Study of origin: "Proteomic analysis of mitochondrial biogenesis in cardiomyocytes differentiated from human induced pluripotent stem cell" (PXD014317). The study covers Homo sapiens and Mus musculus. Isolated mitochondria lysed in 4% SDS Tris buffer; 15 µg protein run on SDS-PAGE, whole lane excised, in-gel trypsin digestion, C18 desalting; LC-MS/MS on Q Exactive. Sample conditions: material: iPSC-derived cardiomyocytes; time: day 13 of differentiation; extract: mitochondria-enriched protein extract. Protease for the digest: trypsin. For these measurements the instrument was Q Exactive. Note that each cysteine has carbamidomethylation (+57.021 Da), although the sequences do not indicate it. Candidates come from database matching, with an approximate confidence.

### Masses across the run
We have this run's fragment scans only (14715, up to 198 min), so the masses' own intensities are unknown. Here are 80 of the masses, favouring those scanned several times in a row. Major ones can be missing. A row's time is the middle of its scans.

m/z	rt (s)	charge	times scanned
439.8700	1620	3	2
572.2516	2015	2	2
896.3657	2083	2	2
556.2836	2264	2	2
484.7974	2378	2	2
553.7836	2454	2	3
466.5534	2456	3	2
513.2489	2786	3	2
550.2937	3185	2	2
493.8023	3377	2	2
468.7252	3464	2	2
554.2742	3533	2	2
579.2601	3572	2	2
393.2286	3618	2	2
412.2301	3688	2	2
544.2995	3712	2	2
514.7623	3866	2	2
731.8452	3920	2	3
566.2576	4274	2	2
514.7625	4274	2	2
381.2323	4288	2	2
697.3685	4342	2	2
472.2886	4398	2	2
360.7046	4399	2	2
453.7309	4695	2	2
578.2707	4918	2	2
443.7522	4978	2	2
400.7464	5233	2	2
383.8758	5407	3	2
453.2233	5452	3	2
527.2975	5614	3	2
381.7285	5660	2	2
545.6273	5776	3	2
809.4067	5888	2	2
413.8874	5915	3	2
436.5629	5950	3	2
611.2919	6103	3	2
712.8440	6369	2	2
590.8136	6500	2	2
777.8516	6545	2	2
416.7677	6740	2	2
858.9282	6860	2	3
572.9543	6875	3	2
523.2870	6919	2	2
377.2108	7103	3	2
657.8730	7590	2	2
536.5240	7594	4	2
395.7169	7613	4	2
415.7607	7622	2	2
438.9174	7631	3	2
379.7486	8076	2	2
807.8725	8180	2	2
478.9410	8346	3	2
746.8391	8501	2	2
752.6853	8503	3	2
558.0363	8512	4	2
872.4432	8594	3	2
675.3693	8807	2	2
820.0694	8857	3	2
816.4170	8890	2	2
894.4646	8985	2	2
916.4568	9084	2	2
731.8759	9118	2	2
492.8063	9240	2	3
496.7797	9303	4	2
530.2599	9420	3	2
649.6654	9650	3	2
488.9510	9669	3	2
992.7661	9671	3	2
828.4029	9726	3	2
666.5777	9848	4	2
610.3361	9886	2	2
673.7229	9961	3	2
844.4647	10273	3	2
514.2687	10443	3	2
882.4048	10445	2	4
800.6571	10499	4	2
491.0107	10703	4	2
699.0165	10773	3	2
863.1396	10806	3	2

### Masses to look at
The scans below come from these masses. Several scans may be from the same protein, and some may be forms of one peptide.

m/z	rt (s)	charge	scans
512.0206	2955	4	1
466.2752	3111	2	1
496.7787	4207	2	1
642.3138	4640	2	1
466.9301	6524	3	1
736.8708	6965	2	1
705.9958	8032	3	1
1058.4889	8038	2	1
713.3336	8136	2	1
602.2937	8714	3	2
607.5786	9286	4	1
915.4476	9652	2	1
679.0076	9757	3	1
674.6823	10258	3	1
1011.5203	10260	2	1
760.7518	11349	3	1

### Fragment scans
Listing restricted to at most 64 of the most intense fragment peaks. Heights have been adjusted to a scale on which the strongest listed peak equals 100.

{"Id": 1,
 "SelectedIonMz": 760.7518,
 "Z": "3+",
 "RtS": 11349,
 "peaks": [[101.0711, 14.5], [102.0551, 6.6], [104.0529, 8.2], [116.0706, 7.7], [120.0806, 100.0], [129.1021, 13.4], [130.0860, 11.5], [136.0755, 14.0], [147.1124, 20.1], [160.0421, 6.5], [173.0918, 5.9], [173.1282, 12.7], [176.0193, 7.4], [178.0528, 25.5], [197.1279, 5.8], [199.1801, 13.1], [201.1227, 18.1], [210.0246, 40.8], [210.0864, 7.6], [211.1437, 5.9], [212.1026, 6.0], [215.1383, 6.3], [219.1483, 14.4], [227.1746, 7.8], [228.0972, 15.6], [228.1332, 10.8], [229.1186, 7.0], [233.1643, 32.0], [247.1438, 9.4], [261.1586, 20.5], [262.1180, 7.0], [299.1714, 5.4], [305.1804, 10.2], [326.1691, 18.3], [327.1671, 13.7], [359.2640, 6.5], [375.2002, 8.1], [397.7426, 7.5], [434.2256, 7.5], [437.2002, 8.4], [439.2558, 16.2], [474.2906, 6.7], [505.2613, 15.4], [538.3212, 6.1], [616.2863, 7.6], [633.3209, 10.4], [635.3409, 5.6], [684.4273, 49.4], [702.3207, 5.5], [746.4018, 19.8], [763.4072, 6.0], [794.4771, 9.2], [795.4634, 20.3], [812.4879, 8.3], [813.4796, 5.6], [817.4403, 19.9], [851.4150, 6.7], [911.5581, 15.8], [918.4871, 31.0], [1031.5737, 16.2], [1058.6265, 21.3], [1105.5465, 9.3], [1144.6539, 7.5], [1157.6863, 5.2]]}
Explained peaks: 101.0711 = imm(Q), 104.0529 = imm(M), 120.0806 = imm(F), 129.1021 = y1-H2O, 130.0860 = y1-NH3, 147.1124 = y1, 173.0918 = int. AT, 173.1282 = int. TV-CO, 201.1227 = int. TV, 211.1437 = int. PL, 219.1483 = int. VF-CO, 228.1332 = int. VQ, 229.1186 = int. LD, 233.1643 = a2, 247.1438 = int. VF, 261.1586 = b2, 262.1180 = int. FGG, 299.1714 = int. GGLA, 326.1691 = int. PLD, 359.2640 = y3, 375.2002 = int. FVQ, 397.7426 = y7-H2O^2, 439.2558 = int. PLDL, 474.2906 = y4, 538.3212 = int. PLDLV, 684.4273 = y6, 763.4072 = b8, 794.4771 = y7-H2O, 795.4634 = y7-NH3, 812.4879 = y7, 911.5581 = y8, 1058.6265 = y9, 1105.5465 = b12-H2O, 1157.6863 = y10
Peptide candidates:
  FLFGGLAGMGATVFVQPLDLVK (90%)
Protein: Mitochondrial 2-oxoglutarate/malate carrier protein (SLC25A11, Q02978)

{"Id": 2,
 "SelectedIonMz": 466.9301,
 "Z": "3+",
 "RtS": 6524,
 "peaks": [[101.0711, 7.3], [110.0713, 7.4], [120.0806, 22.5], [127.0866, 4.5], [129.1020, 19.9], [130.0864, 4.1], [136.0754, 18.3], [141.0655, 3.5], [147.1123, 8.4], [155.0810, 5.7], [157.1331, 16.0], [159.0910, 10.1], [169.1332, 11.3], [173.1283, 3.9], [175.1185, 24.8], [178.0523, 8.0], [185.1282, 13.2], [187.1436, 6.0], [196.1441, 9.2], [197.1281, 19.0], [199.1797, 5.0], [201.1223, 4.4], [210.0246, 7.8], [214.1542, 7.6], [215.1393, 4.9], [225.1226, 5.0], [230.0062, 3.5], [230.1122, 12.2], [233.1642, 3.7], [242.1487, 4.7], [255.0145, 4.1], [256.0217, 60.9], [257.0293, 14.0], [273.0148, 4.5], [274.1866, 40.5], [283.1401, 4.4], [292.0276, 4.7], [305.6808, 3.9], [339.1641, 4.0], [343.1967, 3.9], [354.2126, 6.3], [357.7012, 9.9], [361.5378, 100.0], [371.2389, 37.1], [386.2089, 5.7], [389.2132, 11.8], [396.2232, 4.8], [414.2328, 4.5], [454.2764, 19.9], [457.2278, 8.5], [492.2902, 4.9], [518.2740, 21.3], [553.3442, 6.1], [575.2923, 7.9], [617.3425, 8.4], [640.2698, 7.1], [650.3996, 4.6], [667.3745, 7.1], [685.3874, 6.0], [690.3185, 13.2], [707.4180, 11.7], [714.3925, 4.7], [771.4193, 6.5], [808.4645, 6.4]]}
Explained peaks: 101.0711 = imm(Q), 157.1331 = a2, 175.1185 = y1, 185.1282 = b2, 274.1866 = y2, 343.1967 = int. TQL, 354.2126 = y3-NH3, 357.7012 = y6^2, 371.2389 = y3, 386.2089 = y7^2, 396.2232 = b4-H2O, 414.2328 = b4, 454.2764 = y4-CH4SO, 518.2740 = y4, 553.3442 = y5-CH4SO, 617.3425 = y5, 650.3996 = y6-CH4SO, 667.3745 = b7-H2O, 685.3874 = b7, 707.4180 = y7-CH4SO, 714.3925 = y6, 771.4193 = y7, 808.4645 = y8-CH4SO
Peptide candidates:
  LATQLTGPVM(ox)PVR (99%)
Protein: Large ribosomal subunit protein eL13 (RPL13, P26373)

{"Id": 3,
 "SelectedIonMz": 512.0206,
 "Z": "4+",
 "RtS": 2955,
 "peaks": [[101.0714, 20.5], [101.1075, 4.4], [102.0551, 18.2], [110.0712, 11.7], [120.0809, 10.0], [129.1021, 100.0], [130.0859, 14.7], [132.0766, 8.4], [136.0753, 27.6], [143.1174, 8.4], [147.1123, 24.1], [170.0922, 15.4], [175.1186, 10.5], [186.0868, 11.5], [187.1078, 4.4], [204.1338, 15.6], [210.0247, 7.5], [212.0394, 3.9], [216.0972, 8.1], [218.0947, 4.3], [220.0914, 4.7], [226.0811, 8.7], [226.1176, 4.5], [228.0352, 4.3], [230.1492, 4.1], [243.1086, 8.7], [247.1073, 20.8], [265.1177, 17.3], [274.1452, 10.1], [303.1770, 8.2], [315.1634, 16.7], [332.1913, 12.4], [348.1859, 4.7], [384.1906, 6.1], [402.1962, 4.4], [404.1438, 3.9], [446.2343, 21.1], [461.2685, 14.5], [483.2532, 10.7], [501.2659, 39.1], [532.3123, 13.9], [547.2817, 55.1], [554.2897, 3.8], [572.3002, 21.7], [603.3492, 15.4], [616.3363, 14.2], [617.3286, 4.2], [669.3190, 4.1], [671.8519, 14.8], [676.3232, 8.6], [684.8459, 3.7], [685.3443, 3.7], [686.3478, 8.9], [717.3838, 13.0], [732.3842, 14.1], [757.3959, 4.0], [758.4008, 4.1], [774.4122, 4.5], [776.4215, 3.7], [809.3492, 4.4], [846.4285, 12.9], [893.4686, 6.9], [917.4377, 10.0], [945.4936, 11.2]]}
Explained peaks: 101.0714 = imm(Q), 101.1075 = a1, 102.0551 = imm(E), 129.1021 = y1-H2O, 130.0859 = y1-NH3, 147.1123 = y1, 186.0868 = int. AN, 187.1078 = y2-NH3, 204.1338 = y2, 216.0972 = int. TN, 230.1492 = int. TK, 243.1086 = int. NQ, 274.1452 = y5^2, 315.1634 = b3, 332.1913 = y3, 384.1906 = b4-H2O, 402.1962 = b4, 446.2343 = y4, 483.2532 = b5-H2O, 501.2659 = b5, 547.2817 = y5, 554.2897 = b6-H2O, 572.3002 = b6, 616.3363 = y12^2, 669.3190 = b7-NH3, 671.8519 = y13-NH3^2, 684.8459 = b14-NH3^2, 685.3443 = b14-NH3^2 isotope, 686.3478 = b7, 717.3838 = y7, 846.4285 = y8, 945.4936 = y9
Peptide candidates:
  KADSVANQGTKVEGITNQGK (99%)
Protein: Ribosome-binding protein 1 (RRBP1, Q9P2E9)

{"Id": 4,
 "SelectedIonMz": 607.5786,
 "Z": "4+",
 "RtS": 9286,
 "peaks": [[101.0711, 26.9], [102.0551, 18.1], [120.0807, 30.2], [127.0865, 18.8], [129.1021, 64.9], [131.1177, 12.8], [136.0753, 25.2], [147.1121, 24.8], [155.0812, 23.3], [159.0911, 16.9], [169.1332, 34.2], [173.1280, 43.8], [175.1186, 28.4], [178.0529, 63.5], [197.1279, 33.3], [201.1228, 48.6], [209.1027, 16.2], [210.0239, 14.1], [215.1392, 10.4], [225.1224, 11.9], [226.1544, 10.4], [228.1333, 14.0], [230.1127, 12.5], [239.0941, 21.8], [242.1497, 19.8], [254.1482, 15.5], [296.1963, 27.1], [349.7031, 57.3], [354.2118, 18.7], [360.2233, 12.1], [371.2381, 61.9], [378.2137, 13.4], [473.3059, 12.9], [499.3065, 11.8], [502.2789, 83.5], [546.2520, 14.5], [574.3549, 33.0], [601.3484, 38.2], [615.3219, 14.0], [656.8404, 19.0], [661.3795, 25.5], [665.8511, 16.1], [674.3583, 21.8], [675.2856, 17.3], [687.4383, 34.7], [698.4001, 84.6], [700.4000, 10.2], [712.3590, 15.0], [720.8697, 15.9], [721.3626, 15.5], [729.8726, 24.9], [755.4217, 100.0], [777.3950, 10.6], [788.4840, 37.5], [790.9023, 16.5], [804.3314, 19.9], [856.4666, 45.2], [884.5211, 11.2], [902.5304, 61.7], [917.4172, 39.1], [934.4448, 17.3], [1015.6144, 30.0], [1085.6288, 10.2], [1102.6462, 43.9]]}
Explained peaks: 101.0711 = imm(Q), 102.0551 = imm(E), 127.0865 = int. GP-CO, 155.0812 = int. GP, 169.1332 = int. PV-CO, 175.1186 = y1, 197.1279 = int. PV, 215.1392 = int. LT, 230.1127 = int. TQ, 242.1497 = int. QL, 254.1482 = int. GPV, 349.7031 = y6^2, 354.2118 = y3-NH3, 371.2381 = y3, 378.2137 = y7^2, 502.2789 = y4, 546.2520 = b6, 601.3484 = y5, 615.3219 = b12^2, 656.8404 = b13-H2O^2, 665.8511 = b13^2, 675.2856 = b7, 698.4001 = y6, 720.8697 = b14-H2O^2, 721.3626 = b14-NH3^2, 729.8726 = b14^2, 755.4217 = y7, 804.3314 = b8, 856.4666 = y8, 917.4172 = b9
Peptide candidates:
  KGDSSAEELKLATQLTGPVMPVR (99%)
Protein: Large ribosomal subunit protein eL13 (RPL13, P26373)

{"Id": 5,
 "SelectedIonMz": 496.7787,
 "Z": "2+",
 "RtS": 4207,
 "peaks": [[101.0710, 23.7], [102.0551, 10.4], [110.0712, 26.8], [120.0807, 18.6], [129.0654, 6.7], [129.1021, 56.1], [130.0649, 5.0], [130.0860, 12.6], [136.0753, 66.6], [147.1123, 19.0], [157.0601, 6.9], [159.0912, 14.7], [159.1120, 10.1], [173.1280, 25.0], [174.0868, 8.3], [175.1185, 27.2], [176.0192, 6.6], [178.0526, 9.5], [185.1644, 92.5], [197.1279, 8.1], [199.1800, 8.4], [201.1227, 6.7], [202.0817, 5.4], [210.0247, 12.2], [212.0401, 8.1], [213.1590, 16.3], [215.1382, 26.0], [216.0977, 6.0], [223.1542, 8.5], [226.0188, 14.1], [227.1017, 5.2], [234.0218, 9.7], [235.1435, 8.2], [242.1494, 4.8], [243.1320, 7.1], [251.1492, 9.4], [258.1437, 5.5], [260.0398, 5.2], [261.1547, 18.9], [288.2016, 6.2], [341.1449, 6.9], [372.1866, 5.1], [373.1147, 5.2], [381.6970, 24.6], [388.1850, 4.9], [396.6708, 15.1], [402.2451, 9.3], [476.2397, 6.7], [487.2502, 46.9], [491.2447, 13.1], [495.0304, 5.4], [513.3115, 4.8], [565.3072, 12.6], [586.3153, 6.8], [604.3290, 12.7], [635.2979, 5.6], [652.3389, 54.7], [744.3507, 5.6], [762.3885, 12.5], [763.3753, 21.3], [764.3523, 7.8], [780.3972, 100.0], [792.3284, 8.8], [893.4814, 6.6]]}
Explained peaks: 101.0710 = imm(Q), 136.0753 = imm(Y), 175.1185 = y1, 185.1644 = a2, 213.1590 = b2, 216.0977 = int. QS, 242.1494 = int. IQ, 288.2016 = y2, 381.6970 = y6-H2O^2, 402.2451 = y3, 565.3072 = y4, 652.3389 = y5, 762.3885 = y6-H2O, 763.3753 = y6-NH3, 780.3972 = y6, 893.4814 = y7
Peptide candidates:
  VIQSYNIR (99%)
Protein: Alpha-actinin-2 (ACTN2, P35609)

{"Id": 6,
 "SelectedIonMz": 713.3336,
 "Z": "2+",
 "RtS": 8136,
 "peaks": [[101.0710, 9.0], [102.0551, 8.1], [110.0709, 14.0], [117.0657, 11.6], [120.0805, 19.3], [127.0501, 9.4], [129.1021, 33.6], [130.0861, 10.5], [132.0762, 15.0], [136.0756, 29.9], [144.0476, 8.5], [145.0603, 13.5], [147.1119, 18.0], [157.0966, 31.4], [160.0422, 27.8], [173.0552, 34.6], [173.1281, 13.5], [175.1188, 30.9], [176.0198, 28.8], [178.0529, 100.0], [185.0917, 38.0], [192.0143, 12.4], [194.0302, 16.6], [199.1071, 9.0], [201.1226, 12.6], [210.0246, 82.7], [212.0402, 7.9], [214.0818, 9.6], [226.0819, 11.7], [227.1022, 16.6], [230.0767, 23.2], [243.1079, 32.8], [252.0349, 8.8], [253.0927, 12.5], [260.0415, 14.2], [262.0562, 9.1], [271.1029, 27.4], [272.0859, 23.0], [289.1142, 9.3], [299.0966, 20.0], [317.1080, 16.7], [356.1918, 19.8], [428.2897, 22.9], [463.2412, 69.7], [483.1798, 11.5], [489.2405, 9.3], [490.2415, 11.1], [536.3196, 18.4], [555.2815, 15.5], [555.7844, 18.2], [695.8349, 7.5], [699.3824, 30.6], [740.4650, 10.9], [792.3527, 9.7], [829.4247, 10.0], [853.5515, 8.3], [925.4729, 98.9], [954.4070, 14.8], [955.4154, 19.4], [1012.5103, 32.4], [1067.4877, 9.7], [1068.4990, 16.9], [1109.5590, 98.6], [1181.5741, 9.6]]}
Explained peaks: 102.0551 = imm(E), 120.0805 = imm(F), 136.0756 = imm(Y), 145.0603 = a2, 173.0552 = b2, 175.1188 = y1, 230.0767 = b3, 289.1142 = a4, 299.0966 = b4-H2O, 317.1080 = b4, 463.2412 = y7^2, 483.1798 = b6-H2O, 536.3196 = y4, 555.2815 = y9^2, 555.7844 = y9^2 isotope, 699.3824 = y5, 925.4729 = y7, 1012.5103 = y8, 1109.5590 = y9
Peptide candidates:
  GDGSPSPEYTLFR (99%)
Protein: Basal cell adhesion molecule (BCAM, P50895)

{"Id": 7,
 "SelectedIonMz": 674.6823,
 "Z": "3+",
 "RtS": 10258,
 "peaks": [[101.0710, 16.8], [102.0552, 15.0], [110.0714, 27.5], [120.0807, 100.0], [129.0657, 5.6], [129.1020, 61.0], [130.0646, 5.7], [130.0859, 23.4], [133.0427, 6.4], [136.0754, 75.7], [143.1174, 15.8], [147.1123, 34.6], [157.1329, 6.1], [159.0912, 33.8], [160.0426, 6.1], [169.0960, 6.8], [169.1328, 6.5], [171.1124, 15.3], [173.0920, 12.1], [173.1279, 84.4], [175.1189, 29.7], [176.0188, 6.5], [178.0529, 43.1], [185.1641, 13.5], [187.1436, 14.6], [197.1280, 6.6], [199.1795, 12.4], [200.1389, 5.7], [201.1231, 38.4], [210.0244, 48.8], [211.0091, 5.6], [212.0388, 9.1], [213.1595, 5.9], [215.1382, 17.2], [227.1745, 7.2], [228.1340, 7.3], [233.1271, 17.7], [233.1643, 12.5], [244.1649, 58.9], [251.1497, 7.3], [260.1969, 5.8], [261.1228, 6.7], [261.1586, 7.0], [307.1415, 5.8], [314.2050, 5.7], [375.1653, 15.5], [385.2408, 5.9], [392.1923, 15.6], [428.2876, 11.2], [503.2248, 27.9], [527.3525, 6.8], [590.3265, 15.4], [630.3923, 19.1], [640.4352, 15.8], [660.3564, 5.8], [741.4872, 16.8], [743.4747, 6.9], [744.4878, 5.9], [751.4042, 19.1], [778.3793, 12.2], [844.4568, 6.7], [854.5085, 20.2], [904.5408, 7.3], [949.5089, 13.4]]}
Explained peaks: 101.0710 = imm(Q), 129.1020 = y1-H2O, 130.0859 = y1-NH3, 133.0427 = imm(C(cam)), 136.0754 = imm(Y), 147.1123 = y1, 173.1279 = a2, 201.1231 = b2, 244.1649 = y2, 314.2050 = int. TLV, 375.1653 = int. PYN, 385.2408 = int. TLVA, 428.2876 = y4, 503.2248 = int. PYNQ, 527.3525 = y5, 640.4352 = y6, 660.3564 = y12^2, 741.4872 = y7, 904.5408 = y8
Peptide candidates:
  SLPYNQPGTCYTLVALPK (99%)
Protein: Coatomer subunit gamma-1 (COPG1, Q9Y678)

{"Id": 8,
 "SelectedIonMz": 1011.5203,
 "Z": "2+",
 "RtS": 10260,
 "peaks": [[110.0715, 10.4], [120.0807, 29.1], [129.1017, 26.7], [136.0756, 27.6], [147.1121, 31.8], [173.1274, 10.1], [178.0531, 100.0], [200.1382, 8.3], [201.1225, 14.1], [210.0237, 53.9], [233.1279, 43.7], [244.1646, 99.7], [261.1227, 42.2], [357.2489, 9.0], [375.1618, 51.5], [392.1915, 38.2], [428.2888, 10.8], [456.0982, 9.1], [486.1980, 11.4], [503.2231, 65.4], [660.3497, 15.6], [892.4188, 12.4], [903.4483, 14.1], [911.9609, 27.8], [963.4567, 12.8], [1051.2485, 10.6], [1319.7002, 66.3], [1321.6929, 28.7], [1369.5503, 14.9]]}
Same neutral mass as scan 7, in a different charge state and at about the same time. The peaks in common include scan 7's b2, y1, y2, y4 and y12^2.
Explained peaks: 129.1017 = y1-H2O, 136.0756 = imm(Y), 147.1121 = y1, 173.1274 = a2, 201.1225 = b2, 244.1646 = y2, 357.2489 = y3, 375.1618 = int. PYN, 428.2888 = y4, 503.2231 = int. PYNQ, 660.3497 = y12^2, 1319.7002 = y12
Peptide candidates:
  SLPYNQPGTCYTLVALPK (90%)
Protein: Coatomer subunit gamma-1 (COPG1, Q9Y678)

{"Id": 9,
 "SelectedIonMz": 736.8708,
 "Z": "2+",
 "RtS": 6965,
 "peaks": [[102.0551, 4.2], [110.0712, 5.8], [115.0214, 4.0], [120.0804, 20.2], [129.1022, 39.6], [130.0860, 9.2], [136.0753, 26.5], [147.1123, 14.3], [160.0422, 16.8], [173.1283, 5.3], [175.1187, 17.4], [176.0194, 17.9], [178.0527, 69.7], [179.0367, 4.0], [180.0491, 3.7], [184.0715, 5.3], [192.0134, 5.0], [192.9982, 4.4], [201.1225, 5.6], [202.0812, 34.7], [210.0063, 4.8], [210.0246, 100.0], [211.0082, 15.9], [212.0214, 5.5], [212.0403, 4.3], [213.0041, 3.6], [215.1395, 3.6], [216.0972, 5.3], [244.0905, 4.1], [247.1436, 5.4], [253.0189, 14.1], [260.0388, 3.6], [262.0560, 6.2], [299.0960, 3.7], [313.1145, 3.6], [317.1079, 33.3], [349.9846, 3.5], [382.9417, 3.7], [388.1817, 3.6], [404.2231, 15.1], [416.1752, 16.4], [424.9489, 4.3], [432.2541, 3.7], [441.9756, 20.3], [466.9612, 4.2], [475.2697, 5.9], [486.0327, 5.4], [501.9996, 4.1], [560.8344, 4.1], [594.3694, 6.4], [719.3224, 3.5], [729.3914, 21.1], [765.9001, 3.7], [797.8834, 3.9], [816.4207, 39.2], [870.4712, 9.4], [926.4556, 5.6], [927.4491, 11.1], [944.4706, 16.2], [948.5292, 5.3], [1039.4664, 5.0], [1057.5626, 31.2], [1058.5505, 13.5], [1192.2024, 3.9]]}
Explained peaks: 175.1187 = y1, 184.0715 = b2-H2O, 202.0812 = b2, 299.0960 = b3-H2O, 317.1079 = b3, 388.1817 = a4, 404.2231 = y4, 416.1752 = b4, 729.3914 = y7, 816.4207 = y8, 926.4556 = y9-H2O, 927.4491 = y9-NH3, 944.4706 = y9, 1057.5626 = y10
Peptide candidates:
  NSDVLQSPLDSAAR (99%)
Protein: Procollagen galactosyltransferase 1 (COLGALT1, Q8NBJ5)

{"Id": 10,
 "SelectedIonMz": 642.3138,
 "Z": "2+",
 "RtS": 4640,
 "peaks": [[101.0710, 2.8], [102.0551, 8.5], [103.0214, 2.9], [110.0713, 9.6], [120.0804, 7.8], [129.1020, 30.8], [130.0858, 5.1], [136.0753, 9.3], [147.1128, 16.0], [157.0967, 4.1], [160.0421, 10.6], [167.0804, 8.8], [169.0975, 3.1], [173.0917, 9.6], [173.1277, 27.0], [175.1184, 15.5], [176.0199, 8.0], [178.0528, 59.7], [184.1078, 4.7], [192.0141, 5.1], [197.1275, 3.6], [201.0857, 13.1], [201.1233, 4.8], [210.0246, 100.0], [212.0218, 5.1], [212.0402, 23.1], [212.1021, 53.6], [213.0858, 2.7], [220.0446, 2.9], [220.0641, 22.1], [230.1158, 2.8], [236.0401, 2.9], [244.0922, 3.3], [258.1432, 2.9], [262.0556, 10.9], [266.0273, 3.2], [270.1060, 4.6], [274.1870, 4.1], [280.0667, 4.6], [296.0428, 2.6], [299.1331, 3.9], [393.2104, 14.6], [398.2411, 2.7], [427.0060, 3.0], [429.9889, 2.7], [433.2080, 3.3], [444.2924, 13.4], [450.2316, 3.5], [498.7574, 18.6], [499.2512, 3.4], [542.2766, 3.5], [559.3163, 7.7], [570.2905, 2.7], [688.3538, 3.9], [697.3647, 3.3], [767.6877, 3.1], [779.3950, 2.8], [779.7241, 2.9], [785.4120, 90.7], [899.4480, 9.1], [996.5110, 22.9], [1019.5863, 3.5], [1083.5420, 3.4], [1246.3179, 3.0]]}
Explained peaks: 102.0551 = a1, 173.0917 = a2, 175.1184 = y1, 201.0857 = b2, 270.1060 = b3-H2O, 274.1870 = y2, 299.1331 = int. SPN, 393.2104 = y7^2, 444.2924 = y4, 450.2316 = y8^2, 498.7574 = y9^2, 542.2766 = y10^2, 559.3163 = y5, 688.3538 = y6, 785.4120 = y7, 899.4480 = y8, 996.5110 = y9, 1083.5420 = y10
Peptide candidates:
  EASPNPEDGIVR (99%)
Protein: Plexin-B2 (PLXNB2, O15031)

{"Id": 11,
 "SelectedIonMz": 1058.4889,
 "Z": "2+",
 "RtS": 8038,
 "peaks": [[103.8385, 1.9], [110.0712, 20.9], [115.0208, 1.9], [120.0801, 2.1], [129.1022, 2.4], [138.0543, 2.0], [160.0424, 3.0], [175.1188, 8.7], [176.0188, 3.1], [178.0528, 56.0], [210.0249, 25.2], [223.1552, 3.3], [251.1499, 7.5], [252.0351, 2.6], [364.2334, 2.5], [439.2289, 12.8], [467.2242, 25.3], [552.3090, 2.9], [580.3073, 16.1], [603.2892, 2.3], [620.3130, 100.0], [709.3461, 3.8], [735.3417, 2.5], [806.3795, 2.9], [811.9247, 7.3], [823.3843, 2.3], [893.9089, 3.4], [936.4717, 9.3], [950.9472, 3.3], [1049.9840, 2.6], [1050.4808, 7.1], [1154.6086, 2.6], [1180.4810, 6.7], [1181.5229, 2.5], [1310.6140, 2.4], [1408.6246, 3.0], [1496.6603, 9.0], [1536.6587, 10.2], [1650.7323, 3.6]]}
Explained peaks: 110.0712 = imm(H), 175.1188 = y1, 223.1552 = int. LH-CO, 251.1499 = int. LH, 364.2334 = int. LHI, 439.2289 = a4, 467.2242 = b4, 552.3090 = a5, 580.3073 = b5, 603.2892 = y5-NH3, 620.3130 = y5, 709.3461 = b6, 735.3417 = y6, 806.3795 = y7, 823.3843 = b7, 893.9089 = y15^2, 936.4717 = b8, 1049.9840 = precursor-NH3^2, 1310.6140 = b11, 1496.6603 = b13, 1536.6587 = y13, 1650.7323 = b15
Peptide candidates:
  SELHIENLNMEADPGQYR (99%)
Protein: Basigin (BSG, P35613)

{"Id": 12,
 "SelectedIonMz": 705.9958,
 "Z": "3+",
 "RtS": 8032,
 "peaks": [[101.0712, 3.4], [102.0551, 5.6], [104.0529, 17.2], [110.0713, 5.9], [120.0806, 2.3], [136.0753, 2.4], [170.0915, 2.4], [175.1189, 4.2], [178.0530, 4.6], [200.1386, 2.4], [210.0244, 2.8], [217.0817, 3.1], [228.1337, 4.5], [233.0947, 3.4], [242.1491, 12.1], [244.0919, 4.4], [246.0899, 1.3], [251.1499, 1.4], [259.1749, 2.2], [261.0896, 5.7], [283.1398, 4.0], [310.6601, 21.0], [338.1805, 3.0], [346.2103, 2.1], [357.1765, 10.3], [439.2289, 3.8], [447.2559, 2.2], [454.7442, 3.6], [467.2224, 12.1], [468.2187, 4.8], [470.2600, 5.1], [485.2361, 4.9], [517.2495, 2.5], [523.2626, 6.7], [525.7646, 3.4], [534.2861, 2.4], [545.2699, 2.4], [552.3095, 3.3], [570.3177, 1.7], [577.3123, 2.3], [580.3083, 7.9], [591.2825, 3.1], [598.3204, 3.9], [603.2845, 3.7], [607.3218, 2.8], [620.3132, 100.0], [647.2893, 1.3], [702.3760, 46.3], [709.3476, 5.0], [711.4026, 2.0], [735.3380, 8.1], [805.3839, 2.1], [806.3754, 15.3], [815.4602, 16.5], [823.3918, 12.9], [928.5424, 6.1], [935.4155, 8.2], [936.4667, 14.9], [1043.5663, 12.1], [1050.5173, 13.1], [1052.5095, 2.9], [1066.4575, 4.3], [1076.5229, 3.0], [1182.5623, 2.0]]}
Same neutral mass as scan 11, in a different charge state and at about the same time. Shared peaks include that scan's b5, b6, b7, b8, y1, y5, y6 and y7.
Explained peaks: 101.0712 = imm(Q), 102.0551 = imm(E), 104.0529 = imm(M), 110.0713 = imm(H), 136.0753 = imm(Y), 175.1189 = y1, 200.1386 = int. NL-CO, 217.0817 = b2, 228.1337 = int. NL, 233.0947 = int. ME-CO, 244.0919 = int. EN, 246.0899 = int. NM, 251.1499 = int. LH, 261.0896 = int. ME, 283.1398 = int. PGQ, 310.6601 = y5^2, 338.1805 = y2, 357.1765 = int. IEN, 439.2289 = a4, 467.2224 = b4, 468.2187 = y8^2, 470.2600 = int. IENL, 517.2495 = b9-NH3^2, 523.2626 = y4, 525.7646 = b9^2, 552.3095 = a5, 580.3083 = b5, 591.2825 = b10^2, 603.2845 = y5-NH3, 620.3132 = y5, 647.2893 = y11^2, 709.3476 = b6, 735.3380 = y6, 805.3839 = b7-H2O, 806.3754 = y7, 823.3918 = b7, 935.4155 = y8, 936.4667 = b8, 1050.5173 = b9, 1066.4575 = y9
Peptide candidates:
  SELHIENLNMEADPGQYR (99%)
Protein: Basigin (BSG, P35613)

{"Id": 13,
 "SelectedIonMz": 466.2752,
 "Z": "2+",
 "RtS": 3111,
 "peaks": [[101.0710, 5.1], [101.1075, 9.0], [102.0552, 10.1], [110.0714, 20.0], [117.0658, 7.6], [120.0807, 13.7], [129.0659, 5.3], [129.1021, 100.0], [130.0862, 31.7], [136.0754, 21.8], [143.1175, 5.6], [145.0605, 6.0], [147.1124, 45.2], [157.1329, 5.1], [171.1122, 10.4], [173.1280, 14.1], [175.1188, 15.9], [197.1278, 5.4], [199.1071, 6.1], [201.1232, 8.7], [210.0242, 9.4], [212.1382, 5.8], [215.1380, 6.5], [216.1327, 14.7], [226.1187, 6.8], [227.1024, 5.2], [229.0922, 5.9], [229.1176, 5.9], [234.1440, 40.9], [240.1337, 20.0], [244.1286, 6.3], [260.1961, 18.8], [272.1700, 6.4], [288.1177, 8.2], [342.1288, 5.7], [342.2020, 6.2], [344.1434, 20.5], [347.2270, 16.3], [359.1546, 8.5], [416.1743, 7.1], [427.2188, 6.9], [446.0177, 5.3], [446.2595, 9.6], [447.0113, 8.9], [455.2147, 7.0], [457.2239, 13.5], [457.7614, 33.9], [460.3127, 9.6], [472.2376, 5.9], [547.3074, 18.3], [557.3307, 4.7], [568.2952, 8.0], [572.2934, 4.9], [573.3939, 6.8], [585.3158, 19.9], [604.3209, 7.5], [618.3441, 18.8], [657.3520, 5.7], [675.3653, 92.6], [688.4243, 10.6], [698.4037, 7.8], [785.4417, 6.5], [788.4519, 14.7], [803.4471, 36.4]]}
Explained peaks: none made
Peptide candidates: no reliable match

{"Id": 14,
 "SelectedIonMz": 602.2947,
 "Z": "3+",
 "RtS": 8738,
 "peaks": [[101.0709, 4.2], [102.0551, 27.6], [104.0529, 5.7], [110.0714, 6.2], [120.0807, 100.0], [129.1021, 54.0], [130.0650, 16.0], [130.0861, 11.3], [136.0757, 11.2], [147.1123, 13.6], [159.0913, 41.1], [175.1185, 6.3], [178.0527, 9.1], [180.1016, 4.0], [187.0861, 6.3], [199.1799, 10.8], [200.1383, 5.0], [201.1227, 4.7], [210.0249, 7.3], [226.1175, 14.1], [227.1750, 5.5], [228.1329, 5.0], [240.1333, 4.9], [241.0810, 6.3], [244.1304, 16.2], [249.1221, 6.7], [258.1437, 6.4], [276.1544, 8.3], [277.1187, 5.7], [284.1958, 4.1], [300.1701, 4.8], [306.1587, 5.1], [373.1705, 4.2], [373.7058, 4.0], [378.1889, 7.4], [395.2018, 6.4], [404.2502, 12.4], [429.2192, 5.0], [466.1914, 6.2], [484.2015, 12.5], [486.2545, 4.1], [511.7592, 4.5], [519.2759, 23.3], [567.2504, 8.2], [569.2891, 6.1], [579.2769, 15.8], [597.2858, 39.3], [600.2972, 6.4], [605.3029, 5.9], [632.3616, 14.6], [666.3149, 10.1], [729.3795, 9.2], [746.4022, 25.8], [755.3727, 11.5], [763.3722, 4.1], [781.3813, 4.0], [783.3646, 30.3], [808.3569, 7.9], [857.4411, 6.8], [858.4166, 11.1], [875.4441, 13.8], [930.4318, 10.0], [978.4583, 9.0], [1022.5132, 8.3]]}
Explained peaks: 101.0709 = imm(Q), 102.0551 = imm(E), 104.0529 = imm(M), 129.1021 = y1-H2O, 130.0861 = y1-NH3, 147.1123 = y1, 200.1383 = y3-NH3^2, 226.1175 = b4-NH3^2, 240.1333 = b2, 373.7058 = y6^2, 429.2192 = y7-H2O^2, 511.7592 = y8^2, 632.3616 = y5, 729.3795 = y6-NH3, 746.4022 = y6, 783.3646 = y13^2, 857.4411 = y7-H2O, 858.4166 = y7-NH3, 875.4441 = y7, 930.4318 = b8, 1022.5132 = y8
Peptide candidates:
  (pyro)-QKIDLDSM(ox)ENSERIK (90%)
Protein: Centromere protein H (CENPH, Q9H3R5)

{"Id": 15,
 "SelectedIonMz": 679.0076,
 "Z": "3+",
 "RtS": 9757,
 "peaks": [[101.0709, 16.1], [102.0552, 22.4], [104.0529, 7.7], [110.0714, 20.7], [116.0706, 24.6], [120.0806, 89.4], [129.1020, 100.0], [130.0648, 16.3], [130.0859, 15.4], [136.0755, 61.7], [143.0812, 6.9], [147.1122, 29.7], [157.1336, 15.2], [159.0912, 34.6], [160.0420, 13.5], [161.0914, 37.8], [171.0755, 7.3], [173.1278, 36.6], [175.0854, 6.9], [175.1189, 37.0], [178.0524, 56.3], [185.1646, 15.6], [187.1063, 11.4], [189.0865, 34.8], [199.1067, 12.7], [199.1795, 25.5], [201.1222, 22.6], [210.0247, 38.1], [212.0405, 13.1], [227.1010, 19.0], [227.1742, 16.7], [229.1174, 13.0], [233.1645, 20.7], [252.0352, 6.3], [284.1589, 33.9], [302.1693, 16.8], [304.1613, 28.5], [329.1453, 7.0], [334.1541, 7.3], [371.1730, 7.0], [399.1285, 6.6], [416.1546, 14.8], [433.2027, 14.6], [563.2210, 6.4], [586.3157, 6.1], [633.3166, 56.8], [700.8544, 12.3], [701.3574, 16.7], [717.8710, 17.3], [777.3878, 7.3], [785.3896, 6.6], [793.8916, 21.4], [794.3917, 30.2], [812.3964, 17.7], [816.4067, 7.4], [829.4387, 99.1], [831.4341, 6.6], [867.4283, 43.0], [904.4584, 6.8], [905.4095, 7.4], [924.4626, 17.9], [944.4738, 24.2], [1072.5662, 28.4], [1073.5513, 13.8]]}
Explained peaks: 102.0552 = imm(E), 120.0806 = imm(F), 159.0912 = imm(W), 161.0914 = a2, 171.0755 = b2-H2O, 173.1278 = int. SI-CO, 175.1189 = y1, 187.1063 = int. VS, 189.0865 = b2, 201.1222 = int. SI, 284.1589 = b3-H2O, 302.1693 = b3, 304.1613 = y2, 329.1453 = int. NDV, 334.1541 = int. FW, 416.1546 = int. WND, 433.2027 = y3, 563.2210 = int. FWND, 586.3157 = y10^2, 633.3166 = y5, 700.8544 = y12^2, 701.3574 = y12^2 isotope, 785.3896 = y13-NH3^2, 793.8916 = y13^2, 794.3917 = y13^2 isotope, 829.4387 = y7, 867.4283 = y14^2, 944.4738 = y8, 1072.5662 = y9, 1073.5513 = b9-H2O
Peptide candidates:
  TSIFWNDVKDPVSIEER (99%)
Protein: Eukaryotic translation initiation factor 3 subunit B (EIF3B, P55884)

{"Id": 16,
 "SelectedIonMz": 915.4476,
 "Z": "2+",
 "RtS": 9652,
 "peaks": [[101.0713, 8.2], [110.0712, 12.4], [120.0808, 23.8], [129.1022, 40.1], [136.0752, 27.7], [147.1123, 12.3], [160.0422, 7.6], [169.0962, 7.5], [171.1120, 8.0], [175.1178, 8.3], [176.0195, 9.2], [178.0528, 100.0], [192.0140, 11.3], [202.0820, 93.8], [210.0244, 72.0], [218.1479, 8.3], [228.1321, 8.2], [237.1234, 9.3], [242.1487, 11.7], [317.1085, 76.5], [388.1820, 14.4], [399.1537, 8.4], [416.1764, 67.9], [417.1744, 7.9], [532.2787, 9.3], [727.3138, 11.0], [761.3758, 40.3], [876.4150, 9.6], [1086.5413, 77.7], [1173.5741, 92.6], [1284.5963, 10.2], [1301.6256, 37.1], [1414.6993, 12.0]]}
Compared with scan 9, this peptide measures about 357.15 Da heavier. Shared peaks include that scan's b2, b3 and b4. Moved by the same mass: that scan's y1 to 532.2787 (y4 here), y4 to 761.3758 (y7 here), y7 to 1086.5413 (y10 here), y8 to 1173.5741 (y11 here), y9 to 1301.6256 (y12 here).
Explained peaks: 101.0713 = imm(Q), 202.0820 = b2, 242.1487 = int. LQ, 317.1085 = b3, 388.1820 = a4, 399.1537 = b4-NH3, 416.1764 = b4, 532.2787 = y4, 761.3758 = y7, 876.4150 = y8, 1086.5413 = y10, 1173.5741 = y11, 1284.5963 = y12-NH3, 1301.6256 = y12, 1414.6993 = y13
Peptide candidates:
  NSDVLQSPLDSAARDEL (99%)
Protein: Procollagen galactosyltransferase 1 (COLGALT1, Q8NBJ5)

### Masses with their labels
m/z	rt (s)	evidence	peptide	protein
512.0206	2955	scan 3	KADSVANQGTKVEGITNQGK	RRBP1
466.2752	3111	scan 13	unassigned	-
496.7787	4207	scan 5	VIQSYNIR	ACTN2
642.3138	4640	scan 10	EASPNPEDGIVR	PLXNB2
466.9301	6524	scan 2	LATQLTGPVM(ox)PVR	RPL13
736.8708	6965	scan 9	NSDVLQSPLDSAAR	COLGALT1
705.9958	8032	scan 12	SELHIENLNMEADPGQYR	BSG
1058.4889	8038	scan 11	SELHIENLNMEADPGQYR	BSG
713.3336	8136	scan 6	GDGSPSPEYTLFR	BCAM
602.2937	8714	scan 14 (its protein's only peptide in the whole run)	(pyro)-QKIDLDSM(ox)ENSERIK	CENPH (rests on one peptide)
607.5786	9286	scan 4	KGDSSAEELKLATQLTGPVMPVR	RPL13
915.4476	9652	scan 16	NSDVLQSPLDSAARDEL	COLGALT1
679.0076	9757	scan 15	TSIFWNDVKDPVSIEER	EIF3B
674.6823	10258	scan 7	SLPYNQPGTCYTLVALPK	COPG1
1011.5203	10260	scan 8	SLPYNQPGTCYTLVALPK	COPG1
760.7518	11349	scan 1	FLFGGLAGMGATVFVQPLDLVK	SLC25A11

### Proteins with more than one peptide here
- Scans 2 and 4: 2 peptides of Large ribosomal subunit protein eL13 (RPL13, P26373). These scans cover residues 136-158 of its 211 residues.
- Scans 9 and 16: 2 peptides of Procollagen galactosyltransferase 1 (COLGALT1, Q8NBJ5). These scans cover residues 606-622 of its 622 residues.